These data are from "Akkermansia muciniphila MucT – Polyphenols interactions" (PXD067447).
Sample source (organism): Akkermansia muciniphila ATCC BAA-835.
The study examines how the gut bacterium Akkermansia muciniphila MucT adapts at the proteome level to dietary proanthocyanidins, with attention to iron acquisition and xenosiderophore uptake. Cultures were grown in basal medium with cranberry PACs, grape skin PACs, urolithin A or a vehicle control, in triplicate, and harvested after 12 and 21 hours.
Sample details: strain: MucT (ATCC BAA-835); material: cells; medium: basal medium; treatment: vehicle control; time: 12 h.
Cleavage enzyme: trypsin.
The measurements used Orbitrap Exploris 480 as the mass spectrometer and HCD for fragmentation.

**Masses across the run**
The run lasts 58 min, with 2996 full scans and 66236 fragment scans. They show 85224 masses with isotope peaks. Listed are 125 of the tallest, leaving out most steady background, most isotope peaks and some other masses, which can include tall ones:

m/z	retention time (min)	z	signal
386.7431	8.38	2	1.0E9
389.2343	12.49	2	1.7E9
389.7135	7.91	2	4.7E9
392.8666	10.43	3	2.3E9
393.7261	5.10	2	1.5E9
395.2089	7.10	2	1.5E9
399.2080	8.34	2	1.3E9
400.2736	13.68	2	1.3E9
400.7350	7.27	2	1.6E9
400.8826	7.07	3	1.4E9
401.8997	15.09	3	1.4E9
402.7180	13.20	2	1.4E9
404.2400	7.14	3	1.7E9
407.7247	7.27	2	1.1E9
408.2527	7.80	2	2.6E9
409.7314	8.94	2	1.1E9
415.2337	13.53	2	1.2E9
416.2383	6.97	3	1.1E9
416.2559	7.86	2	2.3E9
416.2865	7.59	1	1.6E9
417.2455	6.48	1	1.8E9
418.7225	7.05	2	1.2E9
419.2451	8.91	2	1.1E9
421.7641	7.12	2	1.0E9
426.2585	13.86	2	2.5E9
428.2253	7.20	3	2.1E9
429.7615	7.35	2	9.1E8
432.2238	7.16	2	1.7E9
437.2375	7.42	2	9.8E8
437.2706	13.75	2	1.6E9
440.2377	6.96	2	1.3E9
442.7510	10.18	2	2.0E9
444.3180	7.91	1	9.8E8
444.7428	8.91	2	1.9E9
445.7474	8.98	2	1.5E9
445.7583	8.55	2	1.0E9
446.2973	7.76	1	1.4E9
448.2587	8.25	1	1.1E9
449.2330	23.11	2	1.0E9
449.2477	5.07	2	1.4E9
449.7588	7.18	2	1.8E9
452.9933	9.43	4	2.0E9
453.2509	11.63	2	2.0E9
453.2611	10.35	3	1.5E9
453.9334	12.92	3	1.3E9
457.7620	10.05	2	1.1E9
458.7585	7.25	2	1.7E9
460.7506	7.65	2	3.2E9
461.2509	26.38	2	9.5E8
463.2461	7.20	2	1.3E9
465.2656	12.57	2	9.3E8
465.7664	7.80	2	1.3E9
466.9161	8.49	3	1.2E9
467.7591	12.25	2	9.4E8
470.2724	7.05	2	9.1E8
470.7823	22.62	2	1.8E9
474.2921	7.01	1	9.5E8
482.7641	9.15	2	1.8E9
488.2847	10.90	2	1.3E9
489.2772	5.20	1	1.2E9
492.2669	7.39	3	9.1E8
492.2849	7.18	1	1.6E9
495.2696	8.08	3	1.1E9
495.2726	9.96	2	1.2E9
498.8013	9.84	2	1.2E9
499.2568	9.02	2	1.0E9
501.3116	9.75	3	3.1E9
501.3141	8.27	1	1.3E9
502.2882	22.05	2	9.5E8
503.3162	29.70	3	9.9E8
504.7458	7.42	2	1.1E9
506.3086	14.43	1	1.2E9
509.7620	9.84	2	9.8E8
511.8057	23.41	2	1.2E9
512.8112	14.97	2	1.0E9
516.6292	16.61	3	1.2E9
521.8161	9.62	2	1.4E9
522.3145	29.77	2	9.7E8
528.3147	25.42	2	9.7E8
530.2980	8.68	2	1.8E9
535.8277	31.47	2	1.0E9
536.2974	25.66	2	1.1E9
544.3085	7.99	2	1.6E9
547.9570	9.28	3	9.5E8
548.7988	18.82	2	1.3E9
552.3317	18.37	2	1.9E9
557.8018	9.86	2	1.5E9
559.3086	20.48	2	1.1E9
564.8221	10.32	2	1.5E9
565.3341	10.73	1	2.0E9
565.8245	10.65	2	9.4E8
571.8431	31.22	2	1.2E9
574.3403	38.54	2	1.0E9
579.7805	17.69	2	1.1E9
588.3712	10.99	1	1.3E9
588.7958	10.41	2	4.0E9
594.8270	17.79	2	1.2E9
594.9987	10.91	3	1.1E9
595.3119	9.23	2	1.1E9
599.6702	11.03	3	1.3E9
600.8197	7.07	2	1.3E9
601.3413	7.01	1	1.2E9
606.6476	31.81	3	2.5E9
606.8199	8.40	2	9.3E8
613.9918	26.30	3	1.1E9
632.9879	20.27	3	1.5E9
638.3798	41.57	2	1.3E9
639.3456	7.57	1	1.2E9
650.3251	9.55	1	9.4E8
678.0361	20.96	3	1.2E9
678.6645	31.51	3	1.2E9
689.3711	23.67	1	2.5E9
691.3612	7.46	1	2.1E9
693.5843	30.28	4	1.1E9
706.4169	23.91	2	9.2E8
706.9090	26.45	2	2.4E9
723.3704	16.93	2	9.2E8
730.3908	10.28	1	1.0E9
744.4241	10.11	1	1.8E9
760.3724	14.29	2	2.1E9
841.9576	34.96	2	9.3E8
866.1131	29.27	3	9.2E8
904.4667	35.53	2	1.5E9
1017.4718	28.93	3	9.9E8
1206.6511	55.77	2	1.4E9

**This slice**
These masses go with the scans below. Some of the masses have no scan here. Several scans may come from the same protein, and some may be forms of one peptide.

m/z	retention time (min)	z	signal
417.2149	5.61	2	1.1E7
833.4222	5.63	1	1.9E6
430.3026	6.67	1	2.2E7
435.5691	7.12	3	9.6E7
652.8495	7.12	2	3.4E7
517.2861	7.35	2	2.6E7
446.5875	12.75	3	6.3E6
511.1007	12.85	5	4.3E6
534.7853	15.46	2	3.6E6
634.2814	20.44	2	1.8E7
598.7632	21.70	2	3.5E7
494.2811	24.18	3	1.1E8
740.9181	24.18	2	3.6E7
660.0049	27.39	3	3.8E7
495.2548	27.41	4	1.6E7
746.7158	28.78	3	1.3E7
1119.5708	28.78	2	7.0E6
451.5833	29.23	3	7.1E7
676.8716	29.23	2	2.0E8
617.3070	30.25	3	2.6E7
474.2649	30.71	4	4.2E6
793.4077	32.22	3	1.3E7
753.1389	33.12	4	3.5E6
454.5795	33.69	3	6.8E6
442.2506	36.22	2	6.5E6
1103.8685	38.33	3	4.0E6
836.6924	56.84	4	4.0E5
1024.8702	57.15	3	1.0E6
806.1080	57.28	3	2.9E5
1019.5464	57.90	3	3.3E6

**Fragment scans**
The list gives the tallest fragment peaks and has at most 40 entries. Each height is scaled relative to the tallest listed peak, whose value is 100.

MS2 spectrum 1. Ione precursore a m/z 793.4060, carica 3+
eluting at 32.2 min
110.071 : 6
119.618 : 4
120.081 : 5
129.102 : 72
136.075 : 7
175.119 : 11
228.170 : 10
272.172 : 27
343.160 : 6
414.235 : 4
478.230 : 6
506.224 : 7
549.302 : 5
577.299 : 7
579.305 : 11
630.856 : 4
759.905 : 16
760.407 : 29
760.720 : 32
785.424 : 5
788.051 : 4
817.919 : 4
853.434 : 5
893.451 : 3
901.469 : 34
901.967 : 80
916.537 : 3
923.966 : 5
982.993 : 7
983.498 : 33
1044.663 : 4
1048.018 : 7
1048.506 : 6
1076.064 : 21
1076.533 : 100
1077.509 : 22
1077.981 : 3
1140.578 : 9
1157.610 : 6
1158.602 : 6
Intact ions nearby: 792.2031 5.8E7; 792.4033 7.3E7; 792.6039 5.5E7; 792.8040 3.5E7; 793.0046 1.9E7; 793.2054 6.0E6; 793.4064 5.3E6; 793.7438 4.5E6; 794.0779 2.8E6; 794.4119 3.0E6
Best match: VKGEYPADTFLPPFENRLER
Confidence in the match: probable
Runners-up: none
Protein: Dihydrofolate reductase (Amuc_2031, B2UP70)
What each peak is: Imm-F = 120.081; Imm-Y = 136.075; y1 = 175.119; b2 = 228.170; b4 = 414.235; int. KGEY = 478.230; a5 = 549.302; b5 = 577.299; y9(2+) = 579.305; y12(2+) = 759.905; y12(2+) isotope = 760.407; y15(2+) = 901.469; y16(2+) = 982.993; y9-NH3 = 1140.578; y9 = 1157.610

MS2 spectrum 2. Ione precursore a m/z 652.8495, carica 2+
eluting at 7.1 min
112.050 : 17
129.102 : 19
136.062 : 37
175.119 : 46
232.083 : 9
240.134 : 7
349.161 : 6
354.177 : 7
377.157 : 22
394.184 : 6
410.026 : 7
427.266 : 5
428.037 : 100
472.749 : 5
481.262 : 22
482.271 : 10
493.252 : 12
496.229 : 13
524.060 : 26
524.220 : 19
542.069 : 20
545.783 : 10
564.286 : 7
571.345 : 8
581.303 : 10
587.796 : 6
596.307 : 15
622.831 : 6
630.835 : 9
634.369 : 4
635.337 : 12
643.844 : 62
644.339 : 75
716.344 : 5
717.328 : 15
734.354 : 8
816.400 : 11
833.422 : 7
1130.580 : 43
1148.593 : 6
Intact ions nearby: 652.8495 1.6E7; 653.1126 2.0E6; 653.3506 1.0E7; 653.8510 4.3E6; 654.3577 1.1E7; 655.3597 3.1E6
Best match: ITEKVSSNRDR
Confidence in the match: secure
Runners-up: none
Protein: PUR-alpha/beta/gamma DNA/RNA-binding (Amuc_2038, B2UP77)
What each peak is: y1 = 175.119; y8-NH3(2+) = 472.749; y8(2+) = 481.262; y9(2+) = 545.783; b5 = 571.345; y10-NH3(2+) = 587.796; y10(2+) = 596.307; precursor-H2O(2+) = 643.844; precursor-NH3(2+) = 644.339; y6-H2O = 716.344; y6-NH3 = 717.328; y6 = 734.354; y7-NH3 = 816.400; y7 = 833.422; b10 = 1130.580

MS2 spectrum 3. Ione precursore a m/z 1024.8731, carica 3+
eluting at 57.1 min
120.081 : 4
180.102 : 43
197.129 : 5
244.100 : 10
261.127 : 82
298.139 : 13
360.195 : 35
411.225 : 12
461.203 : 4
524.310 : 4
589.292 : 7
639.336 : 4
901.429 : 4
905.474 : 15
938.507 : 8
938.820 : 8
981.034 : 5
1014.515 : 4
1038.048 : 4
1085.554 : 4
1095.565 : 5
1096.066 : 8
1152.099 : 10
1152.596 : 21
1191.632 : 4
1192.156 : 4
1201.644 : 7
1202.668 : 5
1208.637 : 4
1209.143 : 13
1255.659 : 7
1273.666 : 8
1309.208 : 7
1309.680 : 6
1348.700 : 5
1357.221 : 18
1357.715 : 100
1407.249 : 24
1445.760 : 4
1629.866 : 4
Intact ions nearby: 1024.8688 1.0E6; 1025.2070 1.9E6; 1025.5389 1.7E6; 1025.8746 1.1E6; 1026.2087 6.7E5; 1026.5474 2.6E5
Best match: IM(ox)VPAEILDDFIAALQDIRETLKQQGE
Confidence in the match: probable
Runners-up: none
Protein: PUR-alpha/beta/gamma DNA/RNA-binding (Amuc_2038, B2UP77)
What each peak is: Imm-F = 120.081; b2-CH4SO = 197.129; b2 = 261.127; int. PAE = 298.139; b3 = 360.195; int. PAEI = 411.225; y4 = 461.203; int. PAEIL = 524.310; y5 = 589.292; int. PAEILD = 639.336; y18(2+) = 1038.048; y19(2+) = 1095.565; y19(2+) isotope = 1096.066; y20(2+) = 1152.099; y20(2+) isotope = 1152.596; y10 = 1201.644; y21(2+) = 1208.637; y24-NH3(2+) = 1348.700; y24(2+) = 1357.221

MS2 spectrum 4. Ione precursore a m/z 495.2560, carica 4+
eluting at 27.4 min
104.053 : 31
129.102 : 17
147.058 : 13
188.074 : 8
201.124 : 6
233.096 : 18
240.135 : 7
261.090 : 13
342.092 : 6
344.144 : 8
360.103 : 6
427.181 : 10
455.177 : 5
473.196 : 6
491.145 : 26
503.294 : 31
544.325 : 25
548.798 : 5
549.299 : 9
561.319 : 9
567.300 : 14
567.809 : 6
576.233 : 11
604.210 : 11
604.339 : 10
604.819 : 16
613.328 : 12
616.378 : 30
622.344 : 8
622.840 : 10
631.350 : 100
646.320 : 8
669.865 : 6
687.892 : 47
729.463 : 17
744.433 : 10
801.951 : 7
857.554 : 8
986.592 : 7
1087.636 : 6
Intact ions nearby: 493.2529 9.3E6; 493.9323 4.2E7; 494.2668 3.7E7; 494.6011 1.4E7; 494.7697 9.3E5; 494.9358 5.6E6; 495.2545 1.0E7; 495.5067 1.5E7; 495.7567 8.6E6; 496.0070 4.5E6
Best match: MEDDIIC(pam)TEKIIAERK
Confidence in the match: probable
Runners-up: none
Protein: PUR-alpha/beta/gamma DNA/RNA-binding (Amuc_2038, B2UP77)
What each peak is: Imm-M = 104.053; y1-H2O = 129.102; a2 = 233.096; b2 = 261.090; int. EDD-H2O = 342.092; int. DDI = 344.144; int. EDD = 360.103; b4 = 491.145; y4 = 503.294; y9(2+) = 544.325; y5 = 616.378; y10-H2O(2+) = 622.344; y10-NH3(2+) = 622.840; y10(2+) = 631.350; y11(2+) = 687.892; y6 = 729.463; y12(2+) = 744.433; y13(2+) = 801.951; y7 = 857.554; y8 = 986.592; y9 = 1087.636

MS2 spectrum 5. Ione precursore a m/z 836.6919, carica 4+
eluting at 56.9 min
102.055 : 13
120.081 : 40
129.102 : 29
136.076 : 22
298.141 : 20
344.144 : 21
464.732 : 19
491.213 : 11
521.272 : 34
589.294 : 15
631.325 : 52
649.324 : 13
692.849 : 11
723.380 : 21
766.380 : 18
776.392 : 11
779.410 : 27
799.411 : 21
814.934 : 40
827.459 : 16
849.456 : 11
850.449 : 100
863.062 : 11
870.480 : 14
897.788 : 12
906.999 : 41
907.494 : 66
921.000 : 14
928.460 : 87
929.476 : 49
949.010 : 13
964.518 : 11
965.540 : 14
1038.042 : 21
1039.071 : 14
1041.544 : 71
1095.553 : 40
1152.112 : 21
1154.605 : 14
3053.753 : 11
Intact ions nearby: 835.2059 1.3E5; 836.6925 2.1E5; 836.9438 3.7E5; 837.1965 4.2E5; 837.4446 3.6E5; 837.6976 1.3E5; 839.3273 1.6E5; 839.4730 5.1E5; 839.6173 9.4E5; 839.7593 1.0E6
Against scan 3, the neutral mass is about 271.14 Da heavier. Shared peaks include scan 3's y5, y18(2+), y19(2+) and y20(2+). Shifted by that mass: that scan's b3 to 631.325 (b5 here).
Best match: DRIM(ox)VPAEILDDFIAALQDIRETLKQQGE
Confidence in the match: probable
Runners-up: none
Protein: PUR-alpha/beta/gamma DNA/RNA-binding (Amuc_2038, B2UP77)
What each peak is: Imm-E = 102.055; Imm-F = 120.081; int. PAE = 298.141; int. LDD = 344.144; b8(2+) = 464.732; int. LDDF = 491.213; b9(2+) = 521.272; y5 = 589.294; b5 = 631.325; b12(2+) = 692.849; b13(2+) = 766.380; y13(2+) = 779.410; b7 = 799.411; y14(2+) = 814.934; y15(2+) = 850.449; y16(2+) = 906.999; y16(2+) isotope = 907.494; b8 = 928.460; y18(2+) = 1038.042; b9 = 1041.544; y19(2+) = 1095.553; y20(2+) = 1152.112; b10 = 1154.605

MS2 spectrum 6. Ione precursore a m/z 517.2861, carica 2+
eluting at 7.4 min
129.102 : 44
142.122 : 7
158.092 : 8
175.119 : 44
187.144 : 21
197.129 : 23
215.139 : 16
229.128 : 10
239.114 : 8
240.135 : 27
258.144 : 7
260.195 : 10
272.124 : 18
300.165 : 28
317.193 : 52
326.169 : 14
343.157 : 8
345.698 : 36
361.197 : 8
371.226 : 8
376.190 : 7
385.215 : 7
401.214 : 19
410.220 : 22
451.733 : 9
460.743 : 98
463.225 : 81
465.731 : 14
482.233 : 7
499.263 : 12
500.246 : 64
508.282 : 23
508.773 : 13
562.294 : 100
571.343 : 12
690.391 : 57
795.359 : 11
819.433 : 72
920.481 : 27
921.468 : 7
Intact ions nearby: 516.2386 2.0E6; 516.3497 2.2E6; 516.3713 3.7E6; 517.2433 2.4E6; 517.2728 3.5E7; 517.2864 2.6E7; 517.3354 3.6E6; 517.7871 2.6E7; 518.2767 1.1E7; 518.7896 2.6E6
Compared with scan 2, the neutral mass is about 271.13 Da lighter. Recurring here: scan 2's b5 and y1. Moved by the same mass, divided by the ion's charge: scan 2's y6 to 463.225 (y4 here), y7 to 562.294 (y5 here), y8(2+) to 345.698 (y6(2+) here), y9(2+) to 410.220 (y7(2+) here), y10(2+) to 460.743 (y8(2+) here).
Best match: ITEKVSSNR
Confidence in the match: secure
Runners-up: none
Protein: PUR-alpha/beta/gamma DNA/RNA-binding (Amuc_2038, B2UP77)
What each peak is: y1-NH3 = 158.092; y1 = 175.119; a2 = 187.144; b2-H2O = 197.129; b2 = 215.139; int. EK-H2O = 240.135; int. EK = 258.144; b3-H2O = 326.169; y6(2+) = 345.698; y3 = 376.190; y7-H2O(2+) = 401.214; y7(2+) = 410.220; y8-H2O(2+) = 451.733; y8(2+) = 460.743; y4 = 463.225; precursor-H2O(2+) = 508.282; precursor-NH3(2+) = 508.773; y5 = 562.294; b5 = 571.343; y6 = 690.391; y7 = 819.433; y8 = 920.481

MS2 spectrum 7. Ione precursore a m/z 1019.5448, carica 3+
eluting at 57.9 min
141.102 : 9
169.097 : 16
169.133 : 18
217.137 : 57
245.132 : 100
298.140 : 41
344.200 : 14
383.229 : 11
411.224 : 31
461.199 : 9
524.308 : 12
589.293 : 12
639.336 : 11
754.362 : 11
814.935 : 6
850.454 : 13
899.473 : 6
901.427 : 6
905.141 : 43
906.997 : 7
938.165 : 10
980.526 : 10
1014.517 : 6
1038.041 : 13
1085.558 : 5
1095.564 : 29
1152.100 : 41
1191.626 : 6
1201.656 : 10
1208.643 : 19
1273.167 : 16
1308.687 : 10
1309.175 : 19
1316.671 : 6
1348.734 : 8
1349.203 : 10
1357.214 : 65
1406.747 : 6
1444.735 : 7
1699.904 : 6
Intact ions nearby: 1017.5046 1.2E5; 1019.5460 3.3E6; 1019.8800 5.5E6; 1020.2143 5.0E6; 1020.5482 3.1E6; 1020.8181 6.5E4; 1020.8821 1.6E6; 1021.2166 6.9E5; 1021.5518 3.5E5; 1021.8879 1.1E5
Against scan 3, this peptide measures about 15.98 Da lighter. Shared peaks include scan 3's y4, y5, y10, y18(2+), y19(2+), y20(2+), y21(2+) and y24(2+).
Best match: IMVPAEILDDFIAALQDIRETLKQQGE
Confidence in the match: probable
Runners-up: none
Protein: PUR-alpha/beta/gamma DNA/RNA-binding (Amuc_2038, B2UP77)
What each peak is: int. PA-CO = 141.102; int. PA = 169.097; a2 = 217.137; b2 = 245.132; int. PAE = 298.140; b3 = 344.200; int. PAEI = 411.224; y4 = 461.199; int. PAEIL = 524.308; y5 = 589.293; int. PAEILD = 639.336; y14(2+) = 814.935; y15(2+) = 850.454; y24(3+) = 905.141; y16(2+) = 906.997; y25(3+) = 938.165; y17(2+) = 980.526; y18(2+) = 1038.041; y19(2+) = 1095.564; y20(2+) = 1152.100; y10 = 1201.656; y21(2+) = 1208.643; y22(2+) = 1273.167; y23(2+) = 1308.687; y11 = 1316.671; y24(2+) = 1357.214; y25(2+) = 1406.747; y12 = 1444.735; y15 = 1699.904

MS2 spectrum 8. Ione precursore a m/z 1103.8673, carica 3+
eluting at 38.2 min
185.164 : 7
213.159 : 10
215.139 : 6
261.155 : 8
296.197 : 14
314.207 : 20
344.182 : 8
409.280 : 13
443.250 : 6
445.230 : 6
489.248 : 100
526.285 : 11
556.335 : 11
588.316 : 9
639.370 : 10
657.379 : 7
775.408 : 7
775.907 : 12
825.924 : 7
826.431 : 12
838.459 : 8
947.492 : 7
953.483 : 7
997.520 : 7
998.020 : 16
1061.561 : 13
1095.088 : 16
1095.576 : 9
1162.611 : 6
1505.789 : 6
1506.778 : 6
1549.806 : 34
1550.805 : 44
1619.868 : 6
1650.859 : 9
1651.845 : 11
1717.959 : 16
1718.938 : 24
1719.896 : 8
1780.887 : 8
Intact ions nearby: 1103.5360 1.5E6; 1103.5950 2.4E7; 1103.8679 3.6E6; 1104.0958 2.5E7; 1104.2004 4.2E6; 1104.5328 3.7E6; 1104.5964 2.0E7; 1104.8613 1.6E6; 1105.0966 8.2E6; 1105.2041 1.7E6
Best match: no reliable match
Some peaks fit a peptide that may have been co-isolated: VITIETPTGELVDHLVPMNK/2 at m/z 1103.60, with b2 = 213.159; y2 = 261.155; b3 = 314.207; y4 = 489.248; b5 = 556.335; y5 = 588.316; b6 = 657.379; y7 = 838.459; y8 = 953.483; b14 = 1505.789; y14 = 1549.806; y15 = 1650.859

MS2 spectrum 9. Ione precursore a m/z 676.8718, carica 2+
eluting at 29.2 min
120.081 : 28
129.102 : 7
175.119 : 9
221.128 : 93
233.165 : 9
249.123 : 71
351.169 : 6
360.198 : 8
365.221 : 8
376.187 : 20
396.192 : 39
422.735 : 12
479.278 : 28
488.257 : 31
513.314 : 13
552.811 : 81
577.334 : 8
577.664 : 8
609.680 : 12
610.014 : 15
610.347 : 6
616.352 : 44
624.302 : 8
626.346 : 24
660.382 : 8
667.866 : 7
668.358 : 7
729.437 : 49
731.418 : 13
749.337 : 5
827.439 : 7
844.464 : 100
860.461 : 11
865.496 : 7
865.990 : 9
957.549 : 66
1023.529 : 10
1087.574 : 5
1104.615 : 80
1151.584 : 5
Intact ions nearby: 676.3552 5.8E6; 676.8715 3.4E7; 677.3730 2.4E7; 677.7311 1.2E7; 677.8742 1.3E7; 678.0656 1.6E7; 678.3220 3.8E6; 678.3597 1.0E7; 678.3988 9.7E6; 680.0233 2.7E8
Best match: TFFLDLKQNAR
Confidence in the match: secure
Runners-up: none
Protein: PUR-alpha/beta/gamma DNA/RNA-binding (Amuc_2038, B2UP77)
What each peak is: Imm-F = 120.081; y1 = 175.119; a2 = 221.128; b2 = 249.123; y3 = 360.198; y6(2+) = 365.221; int. FLD = 376.187; b3 = 396.192; y7(2+) = 422.735; y8(2+) = 479.278; y4 = 488.257; y9(2+) = 552.811; y5 = 616.352; b5 = 624.302; y10(2+) = 626.346; precursor-H2O(2+) = 667.866; precursor-NH3(2+) = 668.358; y6 = 729.437; y7-NH3 = 827.439; y7 = 844.464; y8 = 957.549; y9 = 1104.615

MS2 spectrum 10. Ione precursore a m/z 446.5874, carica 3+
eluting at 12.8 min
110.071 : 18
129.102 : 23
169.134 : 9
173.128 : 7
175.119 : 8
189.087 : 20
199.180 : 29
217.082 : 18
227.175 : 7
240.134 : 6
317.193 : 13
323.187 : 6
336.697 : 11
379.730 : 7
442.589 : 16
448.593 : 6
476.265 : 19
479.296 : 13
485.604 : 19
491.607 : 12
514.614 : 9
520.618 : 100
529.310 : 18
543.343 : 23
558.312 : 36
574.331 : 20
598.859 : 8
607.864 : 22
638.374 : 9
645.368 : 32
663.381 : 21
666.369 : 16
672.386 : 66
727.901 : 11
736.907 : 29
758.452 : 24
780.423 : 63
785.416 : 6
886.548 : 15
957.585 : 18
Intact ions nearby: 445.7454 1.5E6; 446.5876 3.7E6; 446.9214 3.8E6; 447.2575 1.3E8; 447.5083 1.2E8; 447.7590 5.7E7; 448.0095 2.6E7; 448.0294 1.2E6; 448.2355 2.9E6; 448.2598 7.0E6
Best match: RITTGHPVLMGR
Confidence in the match: probable
Runners-up: none
Protein: Dihydrofolate reductase (Amuc_2031, B2UP70)
What each peak is: Imm-H = 110.071; y1 = 175.119; y6(2+) = 336.697; y4 = 476.265; b5 = 529.310; y5-NH3 = 558.312; a6 = 638.374; b6 = 666.369; y6 = 672.386
Further peaks fit a co-eluting peptide: ILSEEEKAKLAEKAAR/4 at m/z 447.26, with b2 = 227.175; y3 = 317.193; y5 = 574.331; y6 = 645.368; y7 = 758.452; y8 = 886.548; y9 = 957.585

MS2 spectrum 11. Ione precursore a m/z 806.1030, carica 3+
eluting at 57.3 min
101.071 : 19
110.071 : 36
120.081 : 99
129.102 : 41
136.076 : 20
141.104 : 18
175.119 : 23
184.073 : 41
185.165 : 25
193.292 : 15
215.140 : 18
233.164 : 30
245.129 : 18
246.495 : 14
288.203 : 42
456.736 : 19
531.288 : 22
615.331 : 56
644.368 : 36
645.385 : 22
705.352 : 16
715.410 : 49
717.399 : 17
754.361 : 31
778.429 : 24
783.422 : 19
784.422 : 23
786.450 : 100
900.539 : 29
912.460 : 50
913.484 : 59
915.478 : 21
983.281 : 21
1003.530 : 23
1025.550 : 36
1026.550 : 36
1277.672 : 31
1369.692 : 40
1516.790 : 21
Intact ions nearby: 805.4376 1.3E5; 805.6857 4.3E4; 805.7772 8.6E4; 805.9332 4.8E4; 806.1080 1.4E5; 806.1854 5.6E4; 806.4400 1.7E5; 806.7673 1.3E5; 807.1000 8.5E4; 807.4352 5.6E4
Best match: DRIMVPAEILDDFIAALQDIR isolated at M+2
Confidence in the match: secure
Runners-up: none
Protein: PUR-alpha/beta/gamma DNA/RNA-binding (Amuc_2038, B2UP77)
What each peak is: Imm-Q = 101.071; Imm-F = 120.081; y1 = 175.119; y2 = 288.203; b8(2+) = 456.736; y4 = 531.288; b5 = 615.331; y5 = 644.368; y6 = 715.410; b7 = 783.422; b7 isotope = 784.422; y7 = 786.450; b8 = 912.460; b9 = 1025.550; b9 isotope = 1026.550

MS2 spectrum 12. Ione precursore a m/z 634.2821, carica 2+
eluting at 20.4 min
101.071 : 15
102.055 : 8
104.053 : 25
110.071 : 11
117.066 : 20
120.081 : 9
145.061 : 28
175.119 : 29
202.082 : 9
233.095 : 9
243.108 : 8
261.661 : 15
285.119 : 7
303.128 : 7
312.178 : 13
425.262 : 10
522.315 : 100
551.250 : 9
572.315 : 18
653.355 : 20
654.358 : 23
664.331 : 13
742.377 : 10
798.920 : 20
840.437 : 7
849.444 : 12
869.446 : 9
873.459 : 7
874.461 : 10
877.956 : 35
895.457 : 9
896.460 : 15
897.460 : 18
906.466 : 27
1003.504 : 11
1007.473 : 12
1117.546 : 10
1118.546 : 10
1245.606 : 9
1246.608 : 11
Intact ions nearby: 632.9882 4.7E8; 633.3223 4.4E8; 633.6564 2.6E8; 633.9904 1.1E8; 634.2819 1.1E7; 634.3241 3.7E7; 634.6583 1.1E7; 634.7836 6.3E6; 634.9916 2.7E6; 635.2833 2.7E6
Best match: MEDDIIC(pam)TEK
Confidence in the match: outside chance
Runners-up: none
Protein: PUR-alpha/beta/gamma DNA/RNA-binding (Amuc_2038, B2UP77), if the peptide is right
What each peak is: Imm-E = 102.055; Imm-M = 104.053; a2 = 233.095; y4 = 551.250; y5 = 664.331; y8 = 1007.473

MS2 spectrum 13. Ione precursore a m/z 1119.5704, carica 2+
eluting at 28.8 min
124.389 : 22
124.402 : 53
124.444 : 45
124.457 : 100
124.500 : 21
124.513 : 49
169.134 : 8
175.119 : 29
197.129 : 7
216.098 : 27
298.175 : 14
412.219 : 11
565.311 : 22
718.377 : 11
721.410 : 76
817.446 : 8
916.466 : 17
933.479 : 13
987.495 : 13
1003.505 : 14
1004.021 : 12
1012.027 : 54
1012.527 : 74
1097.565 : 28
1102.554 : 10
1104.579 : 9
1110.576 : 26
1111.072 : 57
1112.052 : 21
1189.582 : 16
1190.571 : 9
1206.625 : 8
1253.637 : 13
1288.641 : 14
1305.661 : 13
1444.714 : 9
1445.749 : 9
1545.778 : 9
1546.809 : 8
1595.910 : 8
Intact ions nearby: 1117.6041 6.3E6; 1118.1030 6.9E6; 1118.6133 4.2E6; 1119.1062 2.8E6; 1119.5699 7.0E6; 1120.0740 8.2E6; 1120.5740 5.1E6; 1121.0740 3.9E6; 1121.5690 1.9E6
Best match: SQPVTYTGVVAMAPDRGIGYR
Confidence in the match: probable
Runners-up: none
Protein: Dihydrofolate reductase (Amuc_2031, B2UP70)
What each peak is: int. PV-CO = 169.134; y1 = 175.119; int. PV = 197.129; b2 = 216.098; int. PVT = 298.175; b4 = 412.219; y5 = 565.311; y6 = 721.410; y8-NH3 = 916.466; b9 = 933.479; y9-NH3 = 987.495; y19-NH3(2+) = 1003.505; y19(2+) = 1012.027; y19(2+) isotope = 1012.527; precursor-H2O(2+) = 1110.576; precursor-NH3(2+) = 1111.072; y11-NH3 = 1189.582; y11 = 1206.625; b13-NH3 = 1288.641; b13 = 1305.661; y14-NH3 = 1444.714; y15-NH3 = 1545.778

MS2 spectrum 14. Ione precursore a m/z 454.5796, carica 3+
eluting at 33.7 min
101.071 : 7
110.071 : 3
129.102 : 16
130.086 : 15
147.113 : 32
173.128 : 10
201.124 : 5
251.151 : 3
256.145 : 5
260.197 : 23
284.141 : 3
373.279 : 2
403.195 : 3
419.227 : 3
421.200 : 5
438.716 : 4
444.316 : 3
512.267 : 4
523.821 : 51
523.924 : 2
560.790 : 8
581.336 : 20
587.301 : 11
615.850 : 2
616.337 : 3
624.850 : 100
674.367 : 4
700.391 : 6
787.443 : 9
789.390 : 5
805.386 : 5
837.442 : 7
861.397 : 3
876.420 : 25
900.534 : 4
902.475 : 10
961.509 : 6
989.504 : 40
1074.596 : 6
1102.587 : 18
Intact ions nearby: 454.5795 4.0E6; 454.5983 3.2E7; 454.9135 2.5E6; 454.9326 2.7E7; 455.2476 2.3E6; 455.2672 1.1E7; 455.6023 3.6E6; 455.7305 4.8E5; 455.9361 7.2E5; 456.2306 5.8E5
Best match: GALPWHLPDDLK
Confidence in the match: secure
Runners-up: none
Protein: Dihydrofolate reductase (Amuc_2031, B2UP70)
What each peak is: a2 = 101.071; Imm-H = 110.071; y1-H2O = 129.102; y1-NH3 = 130.086; y1 = 147.113; y2 = 260.197; y7(2+) = 419.227; int. PWH = 421.200; y8(2+) = 512.267; y9(2+) = 560.790; y5 = 587.301; y6 = 700.391; y7 = 837.442; y9-H2O = 1102.587

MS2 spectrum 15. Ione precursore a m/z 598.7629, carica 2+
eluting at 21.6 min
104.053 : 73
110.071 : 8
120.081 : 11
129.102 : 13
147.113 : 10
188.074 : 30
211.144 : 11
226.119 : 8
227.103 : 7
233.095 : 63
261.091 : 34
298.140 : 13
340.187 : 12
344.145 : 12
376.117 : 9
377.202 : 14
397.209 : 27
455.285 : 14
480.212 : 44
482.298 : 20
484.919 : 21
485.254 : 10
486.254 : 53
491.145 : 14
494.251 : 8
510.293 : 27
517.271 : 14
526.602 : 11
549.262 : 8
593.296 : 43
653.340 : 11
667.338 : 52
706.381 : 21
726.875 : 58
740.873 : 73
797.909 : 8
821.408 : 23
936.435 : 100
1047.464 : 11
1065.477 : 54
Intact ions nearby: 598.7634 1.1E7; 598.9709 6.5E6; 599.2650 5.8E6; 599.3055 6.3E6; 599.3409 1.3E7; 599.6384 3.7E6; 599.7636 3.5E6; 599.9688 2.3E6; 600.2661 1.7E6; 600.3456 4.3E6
Best match: MEDDIICTEK
Confidence in the match: secure
Runners-up: none
Protein: PUR-alpha/beta/gamma DNA/RNA-binding (Amuc_2038, B2UP77)
What each peak is: Imm-M = 104.053; y1-H2O = 129.102; y1 = 147.113; a2 = 233.095; b2 = 261.091; int. DDI = 344.145; b3 = 376.117; y3 = 377.202; y4 = 480.212; b4 = 491.145; y5 = 593.296; y6 = 706.381; y7 = 821.408; y8 = 936.435; y9-H2O = 1047.464; y9 = 1065.477

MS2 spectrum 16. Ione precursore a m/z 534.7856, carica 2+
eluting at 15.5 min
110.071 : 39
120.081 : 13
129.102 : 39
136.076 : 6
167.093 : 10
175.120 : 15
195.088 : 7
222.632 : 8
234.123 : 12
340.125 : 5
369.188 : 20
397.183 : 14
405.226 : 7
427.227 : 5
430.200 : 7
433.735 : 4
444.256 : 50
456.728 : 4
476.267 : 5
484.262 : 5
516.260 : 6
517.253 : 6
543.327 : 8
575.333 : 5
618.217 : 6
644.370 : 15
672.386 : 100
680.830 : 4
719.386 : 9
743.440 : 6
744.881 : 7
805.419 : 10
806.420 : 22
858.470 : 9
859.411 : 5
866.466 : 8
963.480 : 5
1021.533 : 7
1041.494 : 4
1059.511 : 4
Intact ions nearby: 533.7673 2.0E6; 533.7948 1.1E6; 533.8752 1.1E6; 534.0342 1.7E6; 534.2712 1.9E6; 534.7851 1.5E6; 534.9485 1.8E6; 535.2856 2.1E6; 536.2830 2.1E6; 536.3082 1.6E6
Compared with scan 10, the neutral mass is about 269.18 Da lighter. Recurring here: scan 10's y1, y4 and y6. Shifted by that mass: that scan's b6 to 397.183 (b4 here).
Best match: TTGHPVLMGR
Confidence in the match: secure
Runners-up: none
Protein: Dihydrofolate reductase (Amuc_2031, B2UP70)
What each peak is: Imm-H = 110.071; y1 = 175.120; a4 = 369.188; b4 = 397.183; y7(2+) = 405.226; y8(2+) = 433.735; y4 = 476.267; y9(2+) = 484.262; y5 = 575.333; y6 = 672.386; y8 = 866.466

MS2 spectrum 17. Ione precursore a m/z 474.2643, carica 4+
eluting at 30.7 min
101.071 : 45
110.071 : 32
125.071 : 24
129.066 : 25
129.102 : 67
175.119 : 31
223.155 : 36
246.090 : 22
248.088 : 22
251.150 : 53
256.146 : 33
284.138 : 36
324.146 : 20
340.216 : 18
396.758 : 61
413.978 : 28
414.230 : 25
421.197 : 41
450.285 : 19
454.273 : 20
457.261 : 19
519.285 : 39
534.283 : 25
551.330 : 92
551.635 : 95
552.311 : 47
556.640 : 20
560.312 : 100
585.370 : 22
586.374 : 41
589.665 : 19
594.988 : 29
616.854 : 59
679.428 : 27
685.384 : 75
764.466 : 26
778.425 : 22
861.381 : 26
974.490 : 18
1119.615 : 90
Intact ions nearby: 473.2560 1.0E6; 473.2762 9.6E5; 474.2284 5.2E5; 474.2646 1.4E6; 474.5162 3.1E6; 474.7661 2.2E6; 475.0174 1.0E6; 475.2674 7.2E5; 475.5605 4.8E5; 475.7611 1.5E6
Relative to scan 14, the neutral mass is about 532.31 Da heavier. Moved by the same mass, divided by the ion's charge: that scan's y1 to 679.428 (y5 here), y5 to 1119.615 (y9 here), y7(2+) to 685.384 (y11(2+) here), y8(2+) to 778.425 (y12(2+) here).
Best match: GALPWHLPDDLKTFKR
Confidence in the match: secure
Runners-up: none
Protein: Dihydrofolate reductase (Amuc_2031, B2UP70)
What each peak is: a2 = 101.071; Imm-H = 110.071; b2 = 129.066; y1 = 175.119; int. HL-CO = 223.155; int. HL = 251.150; int. PW-CO = 256.146; int. PW = 284.138; int. WH = 324.146; y5(2+) = 340.216; y6(2+) = 396.758; y13(4+) = 413.978; y13(4+) isotope = 414.230; int. PWH = 421.197; y3 = 450.285; y7(2+) = 454.273; y11(3+) = 457.261; y12(3+) = 519.285; int. LPWH = 534.283; y4 = 551.330; y13(3+) = 551.635; y9(2+) = 560.312; y10(2+) = 616.854; y5 = 679.428; y11(2+) = 685.384; y12(2+) = 778.425; y9 = 1119.615

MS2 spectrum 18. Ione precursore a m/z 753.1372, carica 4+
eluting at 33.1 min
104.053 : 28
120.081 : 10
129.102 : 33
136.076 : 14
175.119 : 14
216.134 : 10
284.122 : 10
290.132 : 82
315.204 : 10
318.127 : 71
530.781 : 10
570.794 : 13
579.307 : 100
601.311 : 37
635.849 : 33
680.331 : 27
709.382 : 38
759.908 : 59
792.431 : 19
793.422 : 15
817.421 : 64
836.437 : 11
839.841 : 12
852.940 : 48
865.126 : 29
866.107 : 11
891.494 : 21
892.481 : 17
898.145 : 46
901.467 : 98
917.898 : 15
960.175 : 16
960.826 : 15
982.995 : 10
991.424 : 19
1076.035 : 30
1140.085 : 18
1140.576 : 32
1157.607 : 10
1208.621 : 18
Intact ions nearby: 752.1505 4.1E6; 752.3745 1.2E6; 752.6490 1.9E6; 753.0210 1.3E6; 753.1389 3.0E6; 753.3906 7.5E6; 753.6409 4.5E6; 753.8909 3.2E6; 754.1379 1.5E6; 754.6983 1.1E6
Against scan 1, the neutral mass is about 631.32 Da heavier. Shared peaks include scan 1's y1, y9, y9(2+), y12(2+), y15(2+) and y16(2+). Shifted by that mass: scan 1's b5 to 1208.621 (b10 here).
Best match: MWVSKVKGEYPADTFLPPFENRLER
Confidence in the match: secure
Runners-up: none
Protein: Dihydrofolate reductase (Amuc_2031, B2UP70)
What each peak is: Imm-M = 104.053; Imm-F = 120.081; Imm-Y = 136.076; y1 = 175.119; int. SK = 216.134; int. PAD = 284.122; a2 = 290.132; int. VSK = 315.204; b2 = 318.127; y8(2+) = 530.781; y9-NH3(2+) = 570.794; y9(2+) = 579.307; y15(3+) = 601.311; y10(2+) = 635.849; y11(2+) = 709.382; y12(2+) = 759.908; y20(3+) = 793.422; y13(2+) = 817.421; y14(2+) = 852.940; y22(3+) = 865.126; y23(3+) = 898.145; y15(2+) = 901.467; y24(3+) = 960.175; y16(2+) = 982.995; y18(2+) = 1076.035; y19(2+) = 1140.085; y9-NH3 = 1140.576; y9 = 1157.607; b10 = 1208.621

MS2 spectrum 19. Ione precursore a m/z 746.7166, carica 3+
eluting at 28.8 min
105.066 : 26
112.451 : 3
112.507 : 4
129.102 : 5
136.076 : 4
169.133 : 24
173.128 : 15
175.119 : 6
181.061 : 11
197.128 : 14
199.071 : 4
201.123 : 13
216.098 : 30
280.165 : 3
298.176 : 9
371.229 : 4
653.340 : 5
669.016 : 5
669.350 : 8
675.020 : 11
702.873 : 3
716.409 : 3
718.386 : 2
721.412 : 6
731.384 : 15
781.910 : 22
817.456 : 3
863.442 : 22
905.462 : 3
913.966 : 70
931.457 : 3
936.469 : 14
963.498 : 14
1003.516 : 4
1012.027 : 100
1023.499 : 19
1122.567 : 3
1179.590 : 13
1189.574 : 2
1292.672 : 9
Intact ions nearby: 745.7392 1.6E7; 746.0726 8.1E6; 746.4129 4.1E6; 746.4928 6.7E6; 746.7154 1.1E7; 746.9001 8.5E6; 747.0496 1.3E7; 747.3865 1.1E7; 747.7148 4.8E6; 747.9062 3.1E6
The same neutral mass as scan 13, in a different charge state and at about the same time. Recurring here: scan 13's b2, y1, y6 and y19(2+).
Best match: SQPVTYTGVVAMAPDRGIGYR
Confidence in the match: secure
Runners-up: none
Protein: Dihydrofolate reductase (Amuc_2031, B2UP70)
What each peak is: Imm-Y = 136.076; int. PV-CO = 169.133; y1 = 175.119; int. PV = 197.128; b2-NH3 = 199.071; b2 = 216.098; int. PVT-H2O = 280.165; int. PVT = 298.176; y12(2+) = 653.340; y19(3+) = 675.020; y13(2+) = 702.873; y6 = 721.412; y14(2+) = 731.384; y15(2+) = 781.910; y16(2+) = 863.442; y17(2+) = 913.966; y18(2+) = 963.498; y19-NH3(2+) = 1003.516; y19(2+) = 1012.027; b20-H2O(2+) = 1023.499; y11-NH3 = 1189.574
Further peaks fit a co-eluting peptide: TVLGVSPTYAELDK/2 at m/z 746.90, with b2 = 201.123; b4 = 371.229; y8 = 936.469; y10 = 1122.567; y11 = 1179.590; y12 = 1292.672

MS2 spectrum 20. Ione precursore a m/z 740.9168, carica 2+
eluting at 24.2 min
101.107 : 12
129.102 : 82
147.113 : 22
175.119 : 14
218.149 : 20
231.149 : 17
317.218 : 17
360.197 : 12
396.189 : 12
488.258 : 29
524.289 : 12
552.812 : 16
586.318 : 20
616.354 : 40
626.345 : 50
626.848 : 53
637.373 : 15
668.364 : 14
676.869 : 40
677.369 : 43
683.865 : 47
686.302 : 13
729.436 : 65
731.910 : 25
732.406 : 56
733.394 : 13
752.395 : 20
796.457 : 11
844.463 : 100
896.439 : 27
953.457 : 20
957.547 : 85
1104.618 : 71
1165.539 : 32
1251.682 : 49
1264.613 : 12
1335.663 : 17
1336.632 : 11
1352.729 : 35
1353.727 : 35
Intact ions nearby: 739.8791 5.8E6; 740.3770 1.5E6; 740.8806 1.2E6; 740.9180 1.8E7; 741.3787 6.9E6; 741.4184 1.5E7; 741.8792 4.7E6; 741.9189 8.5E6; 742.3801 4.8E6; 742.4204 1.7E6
Compared with scan 9, this peptide measures about 128.09 Da heavier. The peaks in common include that scan's y4, y5, y6, y7, y8, y9, y9(2+) and y10(2+). Shifted by that mass: that scan's b3 to 524.289 (b4 here), b5 to 752.395 (b6 here).
Best match: KTFFLDLKQNAR
Confidence in the match: secure
Runners-up: none
Protein: PUR-alpha/beta/gamma DNA/RNA-binding (Amuc_2038, B2UP77)
What each peak is: a1 = 101.107; y1 = 175.119; y3 = 360.197; int. TFF = 396.189; y4 = 488.258; b4 = 524.289; y9(2+) = 552.812; y5 = 616.354; y10(2+) = 626.345; y10(2+) isotope = 626.848; b5 = 637.373; y11(2+) = 676.869; y11(2+) isotope = 677.369; y6 = 729.436; precursor-H2O(2+) = 731.910; precursor-NH3(2+) = 732.406; b6 = 752.395; y7 = 844.463; y8 = 957.547; y9 = 1104.618; y10 = 1251.682; y11 = 1352.729; y11 isotope = 1353.727
Further peaks fit a co-eluting peptide: DGWGRNPLGPDVAK/2 at m/z 741.38, with y1 = 147.113; y2 = 218.149; y3 = 317.218; y6 = 586.318; b6 = 686.302; y8 = 796.457; b8 = 896.439; b9 = 953.457; b11 = 1165.539; b12 = 1264.613

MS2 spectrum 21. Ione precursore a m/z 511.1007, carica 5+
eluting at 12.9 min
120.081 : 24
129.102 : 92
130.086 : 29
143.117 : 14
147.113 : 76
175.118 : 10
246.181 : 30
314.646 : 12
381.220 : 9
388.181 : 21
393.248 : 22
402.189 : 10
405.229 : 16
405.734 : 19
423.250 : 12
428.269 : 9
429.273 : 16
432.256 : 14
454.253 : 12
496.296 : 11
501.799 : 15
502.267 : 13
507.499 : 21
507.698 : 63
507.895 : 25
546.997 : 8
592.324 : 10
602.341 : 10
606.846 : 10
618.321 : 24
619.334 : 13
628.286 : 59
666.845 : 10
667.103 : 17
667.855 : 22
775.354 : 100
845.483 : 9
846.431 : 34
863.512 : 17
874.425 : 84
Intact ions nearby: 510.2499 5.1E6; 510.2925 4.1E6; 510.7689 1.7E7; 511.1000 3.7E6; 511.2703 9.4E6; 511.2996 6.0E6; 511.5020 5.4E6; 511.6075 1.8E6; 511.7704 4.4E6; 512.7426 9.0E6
Best match: GLKKEDIEHGQVIIKPGTVKPHK
Confidence in the match: uncertain
Runners-up: none
What each peak is: y1-H2O = 129.102; y1-NH3 = 130.086; a2 = 143.117; y1 = 147.113; y3 = 381.220; y8-H2O(2+) = 423.250; y8(2+) = 432.256; precursor-H2O(5+) = 507.499; precursor-NH3(5+) = 507.698; precursor-NH3(5+) isotope = 507.895; y15(3+) = 546.997; b11(2+) = 618.321; b12(2+) = 667.855; y8 = 863.512

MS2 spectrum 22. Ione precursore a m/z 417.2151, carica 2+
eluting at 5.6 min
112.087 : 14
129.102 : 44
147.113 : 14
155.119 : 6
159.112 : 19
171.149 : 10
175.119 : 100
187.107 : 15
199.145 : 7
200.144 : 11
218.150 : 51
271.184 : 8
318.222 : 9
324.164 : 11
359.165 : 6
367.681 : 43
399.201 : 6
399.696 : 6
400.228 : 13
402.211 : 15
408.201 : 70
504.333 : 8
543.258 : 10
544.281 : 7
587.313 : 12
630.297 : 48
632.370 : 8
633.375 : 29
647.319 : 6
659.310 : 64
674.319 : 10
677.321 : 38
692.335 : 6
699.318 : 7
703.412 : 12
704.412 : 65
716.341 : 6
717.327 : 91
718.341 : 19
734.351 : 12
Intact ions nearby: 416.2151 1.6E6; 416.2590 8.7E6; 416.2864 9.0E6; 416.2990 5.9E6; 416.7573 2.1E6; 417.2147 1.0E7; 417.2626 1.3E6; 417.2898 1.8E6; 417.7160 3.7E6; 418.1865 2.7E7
Compared with scan 2, this peptide measures about 471.27 Da lighter. Recurring here: that scan's y1 and y6. Moved by the same mass: scan 2's b10 to 659.310 (b6 here).
Best match: VSSNRDR
Confidence in the match: probable
Runners-up: none
Protein: PUR-alpha/beta/gamma DNA/RNA-binding (Amuc_2038, B2UP77)
What each peak is: Imm-R-NH3 = 112.087; a2 = 159.112; y1 = 175.119; b2 = 187.107; y5(2+) = 324.164; y6-NH3(2+) = 359.165; y6(2+) = 367.681; y4-NH3 = 543.258; b5 = 544.281; y5-NH3 = 630.297; y5 = 647.319; b6 = 659.310; y6-H2O = 716.341; y6-NH3 = 717.327; y6 = 734.351

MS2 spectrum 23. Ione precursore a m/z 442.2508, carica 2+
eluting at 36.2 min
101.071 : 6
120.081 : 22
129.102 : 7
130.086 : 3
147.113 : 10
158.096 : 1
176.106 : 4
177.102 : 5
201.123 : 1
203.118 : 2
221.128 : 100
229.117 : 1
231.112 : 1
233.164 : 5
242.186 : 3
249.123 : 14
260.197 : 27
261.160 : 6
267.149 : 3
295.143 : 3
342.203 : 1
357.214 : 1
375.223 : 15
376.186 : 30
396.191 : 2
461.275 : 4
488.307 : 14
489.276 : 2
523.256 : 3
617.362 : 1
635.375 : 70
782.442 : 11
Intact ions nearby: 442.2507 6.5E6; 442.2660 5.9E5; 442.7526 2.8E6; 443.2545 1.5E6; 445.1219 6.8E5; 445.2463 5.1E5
Relative to scan 9, this peptide measures about 469.24 Da lighter. The peaks in common include scan 9's b2 and b3. Shifted by that mass: scan 9's y5 to 147.113 (y1 here), y6 to 260.197 (y2 here), y7 to 375.223 (y3 here), y8 to 488.307 (y4 here), y9 to 635.375 (y5 here).
Best match: TFFLDLK
Confidence in the match: secure
Runners-up: none
Protein: PUR-alpha/beta/gamma DNA/RNA-binding (Amuc_2038, B2UP77)
What each peak is: Imm-F = 120.081; y1-H2O = 129.102; y1-NH3 = 130.086; y1 = 147.113; int. LD-CO = 201.123; a2 = 221.128; int. LD = 229.117; b2-H2O = 231.112; int. FL-CO = 233.164; y2-H2O = 242.186; b2 = 249.123; y2 = 260.197; int. FL = 261.160; int. FF-CO = 267.149; int. FF = 295.143; int. LDL = 342.203; y3-H2O = 357.214; y3 = 375.223; int. FLD = 376.186; b3 = 396.191; y4 = 488.307; int. FFLD = 523.256; y5-H2O = 617.362; y5 = 635.375; y6 = 782.442

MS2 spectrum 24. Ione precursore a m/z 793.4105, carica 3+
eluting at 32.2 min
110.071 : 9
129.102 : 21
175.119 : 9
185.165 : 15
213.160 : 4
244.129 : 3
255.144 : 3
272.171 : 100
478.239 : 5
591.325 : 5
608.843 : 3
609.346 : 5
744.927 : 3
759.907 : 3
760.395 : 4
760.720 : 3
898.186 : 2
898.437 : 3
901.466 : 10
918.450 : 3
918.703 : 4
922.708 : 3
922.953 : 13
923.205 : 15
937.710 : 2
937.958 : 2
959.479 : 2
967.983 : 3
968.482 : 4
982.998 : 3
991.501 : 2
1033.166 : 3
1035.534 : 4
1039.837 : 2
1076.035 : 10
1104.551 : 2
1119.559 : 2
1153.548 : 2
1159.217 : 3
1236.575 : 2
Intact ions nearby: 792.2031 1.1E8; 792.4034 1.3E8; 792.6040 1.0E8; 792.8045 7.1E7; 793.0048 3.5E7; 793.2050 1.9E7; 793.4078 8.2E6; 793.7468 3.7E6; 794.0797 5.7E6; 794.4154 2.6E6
The same precursor as scan 1 and at about the same time. Recurring here: that scan's y1, y12(2+), y15(2+) and y16(2+).
Best match: VKGEYPADTFLPPFENRLER
Confidence in the match: probable
Runners-up: none
Protein: Dihydrofolate reductase (Amuc_2031, B2UP70)
What each peak is: y1 = 175.119; y12(2+) = 759.907; y15(2+) = 901.466; y16(2+) = 982.998; y18(2+) = 1076.035

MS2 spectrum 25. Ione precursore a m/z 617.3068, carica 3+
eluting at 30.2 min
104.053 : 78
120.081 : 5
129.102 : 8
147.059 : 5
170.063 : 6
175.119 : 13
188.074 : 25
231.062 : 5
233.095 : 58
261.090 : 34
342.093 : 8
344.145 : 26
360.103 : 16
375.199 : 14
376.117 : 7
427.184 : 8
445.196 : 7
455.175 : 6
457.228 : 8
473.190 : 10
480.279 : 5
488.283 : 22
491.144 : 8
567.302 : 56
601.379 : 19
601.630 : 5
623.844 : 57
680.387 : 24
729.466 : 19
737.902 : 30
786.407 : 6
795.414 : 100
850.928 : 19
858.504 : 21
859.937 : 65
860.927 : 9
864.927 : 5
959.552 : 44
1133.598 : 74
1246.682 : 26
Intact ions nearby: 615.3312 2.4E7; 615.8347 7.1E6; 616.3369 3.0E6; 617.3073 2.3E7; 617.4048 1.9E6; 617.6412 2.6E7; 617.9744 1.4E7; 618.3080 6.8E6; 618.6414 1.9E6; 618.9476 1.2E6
Compared with scan 4, the neutral mass is about 128.10 Da lighter. Shared peaks include scan 4's b2 and b4. Moved by the same mass: that scan's y4 to 375.199 (y3 here), y5 to 488.283 (y4 here), y7 to 729.466 (y6 here), y8 to 858.504 (y7 here), y9 to 959.552 (y8 here).
Best match: MEDDIIC(pam)TEKIIAER
Confidence in the match: probable
Runners-up: none
Protein: PUR-alpha/beta/gamma DNA/RNA-binding (Amuc_2038, B2UP77)
What each peak is: Imm-M = 104.053; y1 = 175.119; int. DD = 231.062; a2 = 233.095; b2 = 261.090; int. EDD-H2O = 342.093; int. DDI = 344.145; int. EDD = 360.103; y3 = 375.199; b3 = 376.117; int. DDII = 457.228; int. EDDI = 473.190; y8(2+) = 480.279; y4 = 488.283; b4 = 491.144; y9(2+) = 567.302; y10(2+) = 623.844; y11(2+) = 680.387; y6 = 729.466; y12(2+) = 737.902; y13-H2O(2+) = 786.407; y13(2+) = 795.414; y14-H2O(2+) = 850.928; y7 = 858.504; y14(2+) = 859.937; y8 = 959.552; y9 = 1133.598; y10 = 1246.682

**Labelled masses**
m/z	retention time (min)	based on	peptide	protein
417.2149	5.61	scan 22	VSSNRDR	PUR-alpha/beta/gamma DNA/RNA-binding (B2UP77)
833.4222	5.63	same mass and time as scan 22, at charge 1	VSSNRDR	PUR-alpha/beta/gamma DNA/RNA-binding (B2UP77)
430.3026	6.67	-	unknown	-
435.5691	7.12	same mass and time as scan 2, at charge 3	ITEKVSSNRDR	PUR-alpha/beta/gamma DNA/RNA-binding (B2UP77)
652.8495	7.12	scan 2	ITEKVSSNRDR	PUR-alpha/beta/gamma DNA/RNA-binding (B2UP77)
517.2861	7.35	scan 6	ITEKVSSNR	PUR-alpha/beta/gamma DNA/RNA-binding (B2UP77)
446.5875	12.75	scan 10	RITTGHPVLMGR	Dihydrofolate reductase (B2UP70)
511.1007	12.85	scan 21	GLKKEDIEHGQVIIKPGTVKPHK (only a guess)	-
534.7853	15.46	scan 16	TTGHPVLMGR	Dihydrofolate reductase (B2UP70)
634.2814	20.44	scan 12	MEDDIIC(pam)TEK (only a guess)	PUR-alpha/beta/gamma DNA/RNA-binding (B2UP77), if the peptide is right
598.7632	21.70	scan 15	MEDDIICTEK	PUR-alpha/beta/gamma DNA/RNA-binding (B2UP77)
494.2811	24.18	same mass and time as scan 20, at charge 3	KTFFLDLKQNAR	PUR-alpha/beta/gamma DNA/RNA-binding (B2UP77)
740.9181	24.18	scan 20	KTFFLDLKQNAR	PUR-alpha/beta/gamma DNA/RNA-binding (B2UP77)
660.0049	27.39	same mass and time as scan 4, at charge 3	MEDDIIC(pam)TEKIIAERK	PUR-alpha/beta/gamma DNA/RNA-binding (B2UP77)
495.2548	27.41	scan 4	MEDDIIC(pam)TEKIIAERK	PUR-alpha/beta/gamma DNA/RNA-binding (B2UP77)
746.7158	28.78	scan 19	SQPVTYTGVVAMAPDRGIGYR	Dihydrofolate reductase (B2UP70)
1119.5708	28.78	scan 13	SQPVTYTGVVAMAPDRGIGYR	Dihydrofolate reductase (B2UP70)
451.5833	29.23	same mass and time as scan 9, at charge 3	TFFLDLKQNAR	PUR-alpha/beta/gamma DNA/RNA-binding (B2UP77)
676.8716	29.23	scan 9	TFFLDLKQNAR	PUR-alpha/beta/gamma DNA/RNA-binding (B2UP77)
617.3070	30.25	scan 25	MEDDIIC(pam)TEKIIAER	PUR-alpha/beta/gamma DNA/RNA-binding (B2UP77)
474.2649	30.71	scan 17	GALPWHLPDDLKTFKR	Dihydrofolate reductase (B2UP70)
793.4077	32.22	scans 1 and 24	VKGEYPADTFLPPFENRLER	Dihydrofolate reductase (B2UP70)
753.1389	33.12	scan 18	MWVSKVKGEYPADTFLPPFENRLER	Dihydrofolate reductase (B2UP70)
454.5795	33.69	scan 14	GALPWHLPDDLK	Dihydrofolate reductase (B2UP70)
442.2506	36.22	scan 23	TFFLDLK	PUR-alpha/beta/gamma DNA/RNA-binding (B2UP77)
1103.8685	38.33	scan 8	unknown	-
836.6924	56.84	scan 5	DRIM(ox)VPAEILDDFIAALQDIRETLKQQGE	PUR-alpha/beta/gamma DNA/RNA-binding (B2UP77)
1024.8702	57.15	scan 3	IM(ox)VPAEILDDFIAALQDIRETLKQQGE	PUR-alpha/beta/gamma DNA/RNA-binding (B2UP77)
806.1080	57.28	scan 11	DRIMVPAEILDDFIAALQDIR isolated at M+2	PUR-alpha/beta/gamma DNA/RNA-binding (B2UP77)
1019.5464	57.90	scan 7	IMVPAEILDDFIAALQDIRETLKQQGE	PUR-alpha/beta/gamma DNA/RNA-binding (B2UP77)

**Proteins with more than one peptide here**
- Scans 1, 10, 13, 14, 16, 17, 18, 19 and 24: 7 peptides of Dihydrofolate reductase (Amuc_2031, B2UP70). These scans cover residues 2-49 and 116-140 of its 159 residues.
- Scans 2, 3, 4, 5, 6, 7, 9, 11, 15, 20, 22, 23 and 25: 12 peptides of PUR-alpha/beta/gamma DNA/RNA-binding (Amuc_2038, B2UP77). These scans cover residues 1-27 and 33-70 of its 70 residues. Scan 12 may belong here too.